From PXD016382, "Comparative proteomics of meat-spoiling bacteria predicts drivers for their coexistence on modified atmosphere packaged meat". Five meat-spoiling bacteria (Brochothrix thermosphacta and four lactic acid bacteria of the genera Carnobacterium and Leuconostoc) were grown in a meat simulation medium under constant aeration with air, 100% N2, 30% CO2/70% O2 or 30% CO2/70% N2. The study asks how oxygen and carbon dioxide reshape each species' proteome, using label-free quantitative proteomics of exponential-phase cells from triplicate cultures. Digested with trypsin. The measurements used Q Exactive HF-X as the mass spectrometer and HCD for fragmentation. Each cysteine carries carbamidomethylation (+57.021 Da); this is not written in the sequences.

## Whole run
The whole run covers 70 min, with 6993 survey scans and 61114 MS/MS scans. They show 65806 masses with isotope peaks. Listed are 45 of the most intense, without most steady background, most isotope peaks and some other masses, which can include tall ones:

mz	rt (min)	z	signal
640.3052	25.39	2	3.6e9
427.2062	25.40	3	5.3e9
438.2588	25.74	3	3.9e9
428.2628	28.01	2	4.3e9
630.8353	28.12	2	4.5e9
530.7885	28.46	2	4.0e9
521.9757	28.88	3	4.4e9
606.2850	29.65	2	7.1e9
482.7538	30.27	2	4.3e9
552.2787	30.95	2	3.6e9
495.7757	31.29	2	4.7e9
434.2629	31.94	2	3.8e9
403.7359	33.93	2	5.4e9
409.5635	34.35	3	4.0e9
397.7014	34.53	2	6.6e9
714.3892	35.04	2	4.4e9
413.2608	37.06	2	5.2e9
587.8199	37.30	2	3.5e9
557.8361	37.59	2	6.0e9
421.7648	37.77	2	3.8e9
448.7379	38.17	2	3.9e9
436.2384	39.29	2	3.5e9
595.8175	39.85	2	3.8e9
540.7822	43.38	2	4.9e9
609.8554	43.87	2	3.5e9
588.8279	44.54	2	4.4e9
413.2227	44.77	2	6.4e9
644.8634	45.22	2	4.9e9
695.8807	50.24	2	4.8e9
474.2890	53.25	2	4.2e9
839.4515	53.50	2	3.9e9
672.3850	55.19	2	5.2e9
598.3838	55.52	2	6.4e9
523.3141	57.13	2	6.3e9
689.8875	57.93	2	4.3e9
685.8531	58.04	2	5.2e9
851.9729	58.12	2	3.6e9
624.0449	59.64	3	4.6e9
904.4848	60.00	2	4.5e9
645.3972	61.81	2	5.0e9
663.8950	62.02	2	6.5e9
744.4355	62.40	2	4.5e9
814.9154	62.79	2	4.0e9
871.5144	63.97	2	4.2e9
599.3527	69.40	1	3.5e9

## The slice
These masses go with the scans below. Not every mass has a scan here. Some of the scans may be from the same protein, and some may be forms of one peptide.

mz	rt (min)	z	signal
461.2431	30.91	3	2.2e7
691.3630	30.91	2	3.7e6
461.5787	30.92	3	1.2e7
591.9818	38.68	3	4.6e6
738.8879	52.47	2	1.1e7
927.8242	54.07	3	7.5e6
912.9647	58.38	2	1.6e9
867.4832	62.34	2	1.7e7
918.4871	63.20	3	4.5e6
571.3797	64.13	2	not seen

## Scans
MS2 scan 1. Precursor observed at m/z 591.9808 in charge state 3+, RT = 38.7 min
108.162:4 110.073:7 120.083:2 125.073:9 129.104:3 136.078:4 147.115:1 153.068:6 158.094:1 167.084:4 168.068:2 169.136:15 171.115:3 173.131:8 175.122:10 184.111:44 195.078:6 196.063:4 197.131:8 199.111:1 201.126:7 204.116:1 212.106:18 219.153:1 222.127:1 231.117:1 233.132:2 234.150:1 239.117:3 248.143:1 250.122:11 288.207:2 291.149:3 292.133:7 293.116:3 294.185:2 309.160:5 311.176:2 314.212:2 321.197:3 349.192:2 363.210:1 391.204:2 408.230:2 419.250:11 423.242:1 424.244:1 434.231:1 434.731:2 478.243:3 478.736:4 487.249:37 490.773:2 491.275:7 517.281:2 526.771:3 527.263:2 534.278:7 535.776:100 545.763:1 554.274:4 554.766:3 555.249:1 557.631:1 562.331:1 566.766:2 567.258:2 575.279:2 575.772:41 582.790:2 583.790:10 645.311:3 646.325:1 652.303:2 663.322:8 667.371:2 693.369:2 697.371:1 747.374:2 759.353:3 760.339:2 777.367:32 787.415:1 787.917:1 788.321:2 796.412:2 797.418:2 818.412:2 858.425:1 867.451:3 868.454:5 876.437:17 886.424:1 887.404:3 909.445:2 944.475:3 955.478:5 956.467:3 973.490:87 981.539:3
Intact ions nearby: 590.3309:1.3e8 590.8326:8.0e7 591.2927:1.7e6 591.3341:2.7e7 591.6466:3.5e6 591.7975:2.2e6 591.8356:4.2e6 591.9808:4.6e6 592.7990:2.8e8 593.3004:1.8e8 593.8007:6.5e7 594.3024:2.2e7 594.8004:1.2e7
Leading candidate: TPYQLTIHATEGSPTR picked at isotope +2 (prob. 0.75)
Protein: Substrate-binding domain-containing protein (MX635_13310, A0AAW8RC60), if the peptide is right
Peak annotations: y1 (175.122), y5 (517.281), y6 (646.325), y7 (747.374), y8 (818.412), y9 (955.478), y9++ (478.243), y14++ (787.415), y15+++ (557.631), b2 (199.111), y1-NH3 (158.094), y13-NH3++ (697.371), a2 (171.115), imm(H) (110.073), imm(Y) (136.078), y14++ M+1 (787.917)

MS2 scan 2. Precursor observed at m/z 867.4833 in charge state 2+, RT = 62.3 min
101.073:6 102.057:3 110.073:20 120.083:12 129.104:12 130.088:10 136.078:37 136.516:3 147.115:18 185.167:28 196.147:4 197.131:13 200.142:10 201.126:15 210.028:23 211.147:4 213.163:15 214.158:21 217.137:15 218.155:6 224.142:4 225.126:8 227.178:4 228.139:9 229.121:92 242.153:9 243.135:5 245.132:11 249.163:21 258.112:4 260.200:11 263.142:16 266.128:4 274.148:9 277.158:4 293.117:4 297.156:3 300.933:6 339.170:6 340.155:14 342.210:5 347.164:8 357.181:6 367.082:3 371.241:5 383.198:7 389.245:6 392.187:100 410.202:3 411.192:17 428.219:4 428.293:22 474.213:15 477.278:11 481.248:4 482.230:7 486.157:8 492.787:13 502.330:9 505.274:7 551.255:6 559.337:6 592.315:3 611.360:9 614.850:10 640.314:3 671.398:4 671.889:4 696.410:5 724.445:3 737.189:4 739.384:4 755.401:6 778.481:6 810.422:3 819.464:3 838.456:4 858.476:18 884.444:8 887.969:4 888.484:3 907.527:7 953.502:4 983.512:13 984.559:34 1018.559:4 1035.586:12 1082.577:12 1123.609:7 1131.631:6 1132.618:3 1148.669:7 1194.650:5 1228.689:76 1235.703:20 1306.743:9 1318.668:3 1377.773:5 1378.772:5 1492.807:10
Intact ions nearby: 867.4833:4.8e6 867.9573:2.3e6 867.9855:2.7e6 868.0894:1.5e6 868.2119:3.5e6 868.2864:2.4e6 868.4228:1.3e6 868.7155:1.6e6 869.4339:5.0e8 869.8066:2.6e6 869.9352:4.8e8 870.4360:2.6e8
Leading candidate: QLDAASLQEYLLEIK (prob. 0.99)
Protein: a variant or close relative of Substrate-binding domain-containing protein (MX635_13310, A0AAW8RC60)
Peak annotations: y1 (147.115), y2 (260.200), y3 (389.245), y4 (502.330), y6 (778.481), y7 (907.527), y8 (1035.586), y9 (1148.669), y10 (1235.703), y11 (1306.743), y12 (1377.773), y13 (1492.807), b2 (242.153), b3 (357.181), b4 (428.219), y1-H2O (129.104), y1-NH3 (130.088), y8-NH3 (1018.559), b2-H2O (224.142), b2-NH3 (225.126), b3-H2O (339.170), b3-NH3 (340.155), b4-NH3 (411.192), b5-H2O (481.248), b5-NH3 (482.230), a1 (101.073), a2 (214.158), precursor-H2O++ (858.476), internal-DAA (258.112), imm(E) (102.057), imm(Y) (136.078), y12 M+1 (1378.772)

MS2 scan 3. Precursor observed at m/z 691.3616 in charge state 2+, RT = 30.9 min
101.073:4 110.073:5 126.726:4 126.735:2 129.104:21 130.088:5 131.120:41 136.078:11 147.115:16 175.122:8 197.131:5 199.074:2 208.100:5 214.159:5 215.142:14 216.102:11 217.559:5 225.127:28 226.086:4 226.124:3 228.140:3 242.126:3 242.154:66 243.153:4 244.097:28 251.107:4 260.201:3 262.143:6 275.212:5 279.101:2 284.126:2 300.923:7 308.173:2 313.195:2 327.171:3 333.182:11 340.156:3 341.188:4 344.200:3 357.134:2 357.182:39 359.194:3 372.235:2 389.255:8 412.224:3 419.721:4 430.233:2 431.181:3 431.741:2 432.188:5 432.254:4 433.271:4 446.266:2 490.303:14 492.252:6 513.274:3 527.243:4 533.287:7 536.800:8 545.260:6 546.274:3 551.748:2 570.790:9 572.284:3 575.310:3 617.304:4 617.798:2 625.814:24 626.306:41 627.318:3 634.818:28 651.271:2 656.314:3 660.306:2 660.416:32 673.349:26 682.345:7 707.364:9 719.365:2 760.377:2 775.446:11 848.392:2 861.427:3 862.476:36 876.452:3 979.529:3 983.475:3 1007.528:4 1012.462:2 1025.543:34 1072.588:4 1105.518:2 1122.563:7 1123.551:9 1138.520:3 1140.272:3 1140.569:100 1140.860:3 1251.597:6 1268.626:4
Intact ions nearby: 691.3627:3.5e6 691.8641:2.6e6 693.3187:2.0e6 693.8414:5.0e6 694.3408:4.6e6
Leading candidate: IQDYSDGLTNKK (prob. 0.99)
Protein: Substrate-binding domain-containing protein (MX635_13310, A0AAW8RC60)
Peak annotations: y1 (147.115), y2 (275.212), y3 (389.255), y4 (490.303), y6 (660.416), y7 (775.446), y8 (862.476), y8++ (431.741), y9 (1025.543), y9++ (513.274), y10 (1140.569), y10++ (570.790), y11 (1268.626), y11++ (634.818), b2 (242.154), b3 (357.182), y1-H2O (129.104), y1-NH3 (130.088), y9-H2O (1007.528), y10-H2O (1122.563), y10-NH3 (1123.551), y11-NH3 (1251.597), y11-H2O++ (625.814), y11-NH3++ (626.306), b2-NH3 (225.127), b3-NH3 (340.156), a2 (214.159), internal-LT-H2O (197.131), internal-LT (215.142), internal-TN (216.102), internal-QD (244.097), internal-YS (251.107), internal-DY (279.101), internal-TNK (344.200), imm(Q) (101.073), imm(Y) (136.078)

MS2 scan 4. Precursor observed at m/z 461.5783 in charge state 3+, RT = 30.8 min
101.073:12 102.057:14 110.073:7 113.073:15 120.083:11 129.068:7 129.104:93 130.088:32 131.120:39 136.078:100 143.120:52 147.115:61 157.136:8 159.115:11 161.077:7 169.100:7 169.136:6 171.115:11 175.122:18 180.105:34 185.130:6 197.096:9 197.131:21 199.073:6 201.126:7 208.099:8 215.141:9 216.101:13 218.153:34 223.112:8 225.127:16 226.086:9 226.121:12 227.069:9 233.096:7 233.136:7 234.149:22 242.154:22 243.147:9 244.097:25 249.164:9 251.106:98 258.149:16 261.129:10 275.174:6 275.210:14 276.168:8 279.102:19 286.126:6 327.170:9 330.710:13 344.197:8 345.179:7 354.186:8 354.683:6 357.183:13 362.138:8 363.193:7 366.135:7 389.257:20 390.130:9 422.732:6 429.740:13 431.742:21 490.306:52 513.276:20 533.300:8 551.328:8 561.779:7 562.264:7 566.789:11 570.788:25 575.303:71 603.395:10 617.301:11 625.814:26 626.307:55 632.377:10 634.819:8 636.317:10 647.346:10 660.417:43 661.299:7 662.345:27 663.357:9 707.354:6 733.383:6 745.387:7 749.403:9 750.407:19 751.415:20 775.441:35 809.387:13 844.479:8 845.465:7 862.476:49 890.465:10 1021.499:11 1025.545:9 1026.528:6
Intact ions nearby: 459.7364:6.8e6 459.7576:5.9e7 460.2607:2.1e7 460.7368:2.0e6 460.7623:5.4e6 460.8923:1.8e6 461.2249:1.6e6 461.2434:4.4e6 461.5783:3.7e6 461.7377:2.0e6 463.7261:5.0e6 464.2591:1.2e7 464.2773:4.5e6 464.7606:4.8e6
Leading candidate: IQDYSDGLTNKK picked at isotope +1 (prob. 0.99)
Protein: Substrate-binding domain-containing protein (MX635_13310, A0AAW8RC60)
Peak annotations: y1 (147.115), y2 (275.210), y3 (389.257), y4 (490.306), y5 (603.395), y6 (660.417), y6++ (330.710), y7 (775.441), y8 (862.476), y8++ (431.742), y9 (1025.545), y9++ (513.276), y10++ (570.788), y11++ (634.819), b2 (242.154), b3 (357.183), y1-H2O (129.104), y1-NH3 (130.088), y8-H2O++ (422.732), y10-H2O++ (561.779), y11-H2O++ (625.814), y11-NH3++ (626.307), b2-NH3 (225.127), internal-TNK (344.197), internal-DYS (366.135), imm(Q) (101.073), imm(Y) (136.078)

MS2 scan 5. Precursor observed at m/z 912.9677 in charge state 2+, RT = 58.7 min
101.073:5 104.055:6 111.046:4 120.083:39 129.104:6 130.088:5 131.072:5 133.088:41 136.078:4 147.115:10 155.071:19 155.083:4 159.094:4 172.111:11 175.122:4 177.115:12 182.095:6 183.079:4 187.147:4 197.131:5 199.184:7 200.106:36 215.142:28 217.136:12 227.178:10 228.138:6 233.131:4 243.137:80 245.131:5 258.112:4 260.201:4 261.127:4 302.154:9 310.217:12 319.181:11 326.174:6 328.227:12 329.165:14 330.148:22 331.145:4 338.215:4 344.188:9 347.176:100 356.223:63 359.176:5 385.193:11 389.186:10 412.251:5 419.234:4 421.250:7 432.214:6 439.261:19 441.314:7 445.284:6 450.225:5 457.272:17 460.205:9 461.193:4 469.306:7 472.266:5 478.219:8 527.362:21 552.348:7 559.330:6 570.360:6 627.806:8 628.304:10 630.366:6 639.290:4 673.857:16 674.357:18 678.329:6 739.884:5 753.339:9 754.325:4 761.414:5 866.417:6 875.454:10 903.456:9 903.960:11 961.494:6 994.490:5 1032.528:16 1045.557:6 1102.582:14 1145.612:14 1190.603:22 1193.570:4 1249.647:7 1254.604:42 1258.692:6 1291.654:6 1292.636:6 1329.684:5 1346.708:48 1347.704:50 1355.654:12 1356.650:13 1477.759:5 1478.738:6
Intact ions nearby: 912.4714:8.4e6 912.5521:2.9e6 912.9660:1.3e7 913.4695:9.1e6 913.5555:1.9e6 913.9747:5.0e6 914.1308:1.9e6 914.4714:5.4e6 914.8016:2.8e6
Leading candidate: QAFMPFGGINMANNALK picked at isotope +1 (prob. 0.90)
Protein: Formate acetyltransferase (pflB, A0A2R8A076)
Peak annotations: y1 (147.115), y2 (260.201), y4 (445.284), y5 (559.330), y6 (630.366), y7 (761.414), y8 (875.454), y10 (1045.557), y11 (1102.582), y12 (1249.647), y13 (1346.708), y13++ (673.857), y14 (1477.759), b2 (200.106), b3 (347.176), b4 (478.219), y1-H2O (129.104), y1-NH3 (130.088), y13-NH3 (1329.684), b2-H2O (182.095), b2-NH3 (183.079), b3-H2O (329.165), b3-NH3 (330.148), b4-H2O (460.205), b4-NH3 (461.193), a1 (101.073), a2 (172.111), a3 (319.181), a4 (450.225), precursor-H2O++ (903.456), internal-GGI (228.138), internal-PFG (302.154), internal-PFGG (359.176), internal-PFGGI (472.266), imm(M) (104.055), imm(F) (120.083), y13++ M+1 (674.357), precursor-H2O++ M+1 (903.960), y13 M+1 (1347.704)
Another precursor seems to contribute: IELLTPYQINMDM(ox)VK [z=2] - b2 (243.137), b3 (356.223), b4 (469.306), b5 (570.360), y5 (639.290), y6 (753.339), y8 (994.490), y10 (1254.604), y11 (1355.654)

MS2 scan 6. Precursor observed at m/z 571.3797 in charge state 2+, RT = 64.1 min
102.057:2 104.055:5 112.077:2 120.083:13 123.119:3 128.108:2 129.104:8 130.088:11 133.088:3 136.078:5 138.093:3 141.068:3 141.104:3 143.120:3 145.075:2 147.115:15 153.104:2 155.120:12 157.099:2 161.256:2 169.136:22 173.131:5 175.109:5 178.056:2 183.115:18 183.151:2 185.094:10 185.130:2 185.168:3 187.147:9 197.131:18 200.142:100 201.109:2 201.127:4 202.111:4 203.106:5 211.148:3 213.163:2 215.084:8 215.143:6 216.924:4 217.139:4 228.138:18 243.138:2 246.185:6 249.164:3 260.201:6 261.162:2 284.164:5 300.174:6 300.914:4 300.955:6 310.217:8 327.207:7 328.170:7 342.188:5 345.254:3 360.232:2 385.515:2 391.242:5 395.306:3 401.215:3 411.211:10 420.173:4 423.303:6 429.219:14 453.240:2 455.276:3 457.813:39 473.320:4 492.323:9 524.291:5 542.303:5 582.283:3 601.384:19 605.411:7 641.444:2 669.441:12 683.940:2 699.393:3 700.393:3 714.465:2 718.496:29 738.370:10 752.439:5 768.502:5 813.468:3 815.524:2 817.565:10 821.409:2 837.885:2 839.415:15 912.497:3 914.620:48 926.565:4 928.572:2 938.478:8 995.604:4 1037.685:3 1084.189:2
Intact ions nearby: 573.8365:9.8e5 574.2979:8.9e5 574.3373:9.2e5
Leading candidate: NLPVLLFVVK (prob. 0.99)
Protein: Alpha/beta hydrolase (CKN69_05445, A0A7Z8CYQ6)
Peak annotations: y1 (147.115), y2 (246.185), y3 (345.254), y4 (492.323), y5 (605.411), y6 (718.496), y7 (817.565), y8 (914.620), y8++ (457.813), b2 (228.138), y1-H2O (129.104), y1-NH3 (130.088), a2 (200.142), internal-PV-CO (169.136), internal-LP-CO (183.151), internal-VL-CO (185.168), internal-PV (197.131), internal-LP (211.148), internal-VL (213.163), internal-LF (261.162), internal-LPV (310.217), internal-LFV (360.232), internal-LPVL (423.303), internal-VLLF (473.320), internal-PVLLFV (669.441), imm(F) (120.083)

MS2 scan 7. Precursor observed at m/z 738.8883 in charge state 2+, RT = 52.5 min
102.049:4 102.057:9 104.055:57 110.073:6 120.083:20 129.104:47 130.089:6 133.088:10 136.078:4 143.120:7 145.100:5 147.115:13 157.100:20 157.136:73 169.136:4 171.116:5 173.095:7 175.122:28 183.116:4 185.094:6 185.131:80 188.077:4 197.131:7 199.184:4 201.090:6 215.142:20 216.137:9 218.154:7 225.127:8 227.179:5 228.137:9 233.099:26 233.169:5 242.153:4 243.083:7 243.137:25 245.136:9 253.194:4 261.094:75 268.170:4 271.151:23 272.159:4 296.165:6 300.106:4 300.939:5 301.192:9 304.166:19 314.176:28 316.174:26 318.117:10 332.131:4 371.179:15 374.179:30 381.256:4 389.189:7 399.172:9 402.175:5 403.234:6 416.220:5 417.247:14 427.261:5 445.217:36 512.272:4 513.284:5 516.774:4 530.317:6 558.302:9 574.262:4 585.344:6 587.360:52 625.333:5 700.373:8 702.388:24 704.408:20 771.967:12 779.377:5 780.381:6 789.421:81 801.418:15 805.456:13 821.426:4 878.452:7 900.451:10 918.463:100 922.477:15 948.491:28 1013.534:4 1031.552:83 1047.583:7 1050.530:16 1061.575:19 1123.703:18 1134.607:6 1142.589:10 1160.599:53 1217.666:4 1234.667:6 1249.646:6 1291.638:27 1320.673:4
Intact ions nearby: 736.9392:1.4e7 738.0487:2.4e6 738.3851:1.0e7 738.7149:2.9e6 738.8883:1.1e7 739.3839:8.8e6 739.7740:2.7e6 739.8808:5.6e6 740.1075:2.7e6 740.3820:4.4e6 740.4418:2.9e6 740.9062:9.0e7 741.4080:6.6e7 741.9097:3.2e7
Leading candidate: ALMELESDGLIER picked at isotope +1 (prob. 0.99)
Protein: Substrate-binding domain-containing protein (MX635_13310, A0AAW8RC60)
Peak annotations: y1 (175.122), y2 (304.166), y3 (417.247), y5 (587.360), y6 (702.388), y7 (789.421), y8 (918.463), y9 (1031.552), y10 (1160.599), y11 (1291.638), b2 (185.131), b3 (316.174), b4 (445.217), b5 (558.302), y8-H2O (900.451), y9-H2O (1013.534), y10-H2O (1142.589), a2 (157.136), internal-GL-CO (143.120), internal-GL (171.116), internal-LI-CO (199.184), internal-EL-CO (215.142), internal-EL-H2O (225.127), internal-LI (227.179), internal-ME-CO (233.099), internal-ME-H2O (243.083), internal-EL (243.137), internal-LM (245.136), internal-ME (261.094), internal-LME (374.179), imm(E) (102.057), imm(M) (104.055)

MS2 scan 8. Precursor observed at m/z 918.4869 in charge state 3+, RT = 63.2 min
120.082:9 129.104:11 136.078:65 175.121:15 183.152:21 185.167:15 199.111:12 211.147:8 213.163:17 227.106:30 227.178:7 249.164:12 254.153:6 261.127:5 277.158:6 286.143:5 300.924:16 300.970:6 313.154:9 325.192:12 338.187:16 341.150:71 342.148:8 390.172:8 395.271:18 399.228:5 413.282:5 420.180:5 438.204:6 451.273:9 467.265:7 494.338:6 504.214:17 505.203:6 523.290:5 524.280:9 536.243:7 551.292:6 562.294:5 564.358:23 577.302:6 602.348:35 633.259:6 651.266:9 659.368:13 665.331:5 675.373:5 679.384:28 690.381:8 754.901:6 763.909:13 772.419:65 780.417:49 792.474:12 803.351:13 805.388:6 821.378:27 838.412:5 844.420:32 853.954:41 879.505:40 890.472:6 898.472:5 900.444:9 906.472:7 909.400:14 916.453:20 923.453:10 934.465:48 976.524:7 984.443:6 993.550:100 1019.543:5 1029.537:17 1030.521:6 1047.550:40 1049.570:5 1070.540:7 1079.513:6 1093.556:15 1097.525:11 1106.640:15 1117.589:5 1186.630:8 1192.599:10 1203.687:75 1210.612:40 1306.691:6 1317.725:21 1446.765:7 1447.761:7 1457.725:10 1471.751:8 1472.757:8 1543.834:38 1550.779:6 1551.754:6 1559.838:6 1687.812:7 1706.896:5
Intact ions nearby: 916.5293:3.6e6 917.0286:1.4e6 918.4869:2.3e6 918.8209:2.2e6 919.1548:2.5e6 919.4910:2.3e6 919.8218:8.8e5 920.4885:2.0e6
Leading candidate: EDKYDGLIIYPENPINSIDLLYR (prob. 0.99)
Protein: Substrate-binding domain-containing protein (MX635_13310, A0AAW8RC60)
Peak annotations: y1 (175.121), y2 (338.187), y3 (451.273), y4 (564.358), y5 (679.384), y6 (792.474), y7 (879.505), y8 (993.550), y9 (1106.640), y10 (1203.687), y10++ (602.348), y11 (1317.725), y11++ (659.368), y12 (1446.765), y13 (1543.834), y13++ (772.419), y14 (1706.896), y14++ (853.954), b4 (536.243), b5 (651.266), b7 (821.378), b8 (934.465), b9 (1047.550), b9++ (524.280), b10 (1210.612), y8-NH3 (976.524), y13-NH3++ (763.909), b5-H2O (633.259), b8-H2O (916.453), b9-H2O (1029.537), b9-NH3 (1030.521), b10-H2O (1192.599), a8 (906.472), internal-PI-CO (183.152), internal-PE-CO (199.111), internal-PI (211.147), internal-PE (227.106), internal-LI (227.178), internal-IY-CO (249.164), internal-YP (261.127), internal-IY (277.158), internal-DGL (286.143), internal-NPI (325.192), internal-PEN (341.150), internal-YPE (390.172), internal-DGLI (399.228), internal-PENP (438.204), internal-YPEN (504.214), internal-PENPI (551.292), internal-PENPIN (665.331), imm(Y) (136.078), y12 M+1 (1447.761)

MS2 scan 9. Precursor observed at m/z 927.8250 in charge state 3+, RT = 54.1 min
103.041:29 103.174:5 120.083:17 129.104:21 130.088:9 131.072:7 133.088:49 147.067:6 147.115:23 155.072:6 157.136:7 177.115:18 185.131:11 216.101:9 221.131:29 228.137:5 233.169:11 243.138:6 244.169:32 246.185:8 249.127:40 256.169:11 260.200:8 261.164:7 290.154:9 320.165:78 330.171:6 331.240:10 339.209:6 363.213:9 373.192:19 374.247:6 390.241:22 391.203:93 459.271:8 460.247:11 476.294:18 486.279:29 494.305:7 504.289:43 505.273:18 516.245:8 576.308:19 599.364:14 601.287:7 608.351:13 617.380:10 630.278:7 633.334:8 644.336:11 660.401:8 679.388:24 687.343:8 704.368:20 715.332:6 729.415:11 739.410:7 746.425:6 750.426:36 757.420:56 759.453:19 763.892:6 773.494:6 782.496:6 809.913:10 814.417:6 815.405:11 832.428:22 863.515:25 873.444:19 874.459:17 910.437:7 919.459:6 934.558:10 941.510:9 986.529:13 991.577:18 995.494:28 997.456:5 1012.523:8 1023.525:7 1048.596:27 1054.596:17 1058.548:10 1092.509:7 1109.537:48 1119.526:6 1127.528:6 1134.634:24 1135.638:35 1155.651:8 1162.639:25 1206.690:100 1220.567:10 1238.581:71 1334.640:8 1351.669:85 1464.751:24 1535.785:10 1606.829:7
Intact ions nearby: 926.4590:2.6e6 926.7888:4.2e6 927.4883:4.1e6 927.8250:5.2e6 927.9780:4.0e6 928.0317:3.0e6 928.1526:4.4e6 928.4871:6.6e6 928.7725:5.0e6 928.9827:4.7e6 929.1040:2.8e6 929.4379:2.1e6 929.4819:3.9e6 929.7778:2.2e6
Leading candidate: KLEGTDIPSITSDNFNGGALAANYALK picked at isotope +1 (prob. 0.99)
Protein: Substrate-binding domain-containing protein (MX635_13310, A0AAW8RC60)
Peak annotations: y1 (147.115), y2 (260.200), y3 (331.240), y4 (494.305), y5 (608.351), y6 (679.388), y7 (750.426), y8 (863.515), y9 (934.558), y10 (991.577), y11 (1048.596), y12 (1162.639), y20++ (1012.523), b6 (644.336), b7 (757.420), b9 (941.510), b10 (1054.596), b11 (1155.651), b15++ (809.913), y1-H2O (129.104), y1-NH3 (130.088), y4-H2O (476.294), b3-H2O++ (177.115), b7-H2O (739.410), imm(F) (120.083)

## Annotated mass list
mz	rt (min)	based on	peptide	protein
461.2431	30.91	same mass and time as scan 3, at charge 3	IQDYSDGLTNKK	Substrate-binding domain-containing protein (A0AAW8RC60)
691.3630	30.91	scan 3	IQDYSDGLTNKK	Substrate-binding domain-containing protein (A0AAW8RC60)
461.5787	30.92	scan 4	IQDYSDGLTNKK picked at isotope +1	Substrate-binding domain-containing protein (A0AAW8RC60)
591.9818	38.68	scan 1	TPYQLTIHATEGSPTR picked at isotope +2 (uncertain)	Substrate-binding domain-containing protein (A0AAW8RC60), if the peptide is right
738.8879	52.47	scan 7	ALMELESDGLIER picked at isotope +1	Substrate-binding domain-containing protein (A0AAW8RC60)
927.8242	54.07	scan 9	KLEGTDIPSITSDNFNGGALAANYALK picked at isotope +1	Substrate-binding domain-containing protein (A0AAW8RC60)
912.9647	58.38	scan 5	QAFMPFGGINMANNALK picked at isotope +1	pflB
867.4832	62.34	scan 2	QLDAASLQEYLLEIK	a variant or close relative of Substrate-binding domain-containing protein (A0AAW8RC60)
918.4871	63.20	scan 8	EDKYDGLIIYPENPINSIDLLYR	Substrate-binding domain-containing protein (A0AAW8RC60)
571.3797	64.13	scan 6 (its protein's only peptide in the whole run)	NLPVLLFVVK	Alpha/beta hydrolase (A0A7Z8CYQ6) (rests on one peptide)

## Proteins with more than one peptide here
- Scans 2, 3, 4, 7, 8 and 9: 5 peptides of Substrate-binding domain-containing protein (MX635_13310, A0AAW8RC60) or of its close relatives. Scan 1 may belong here too.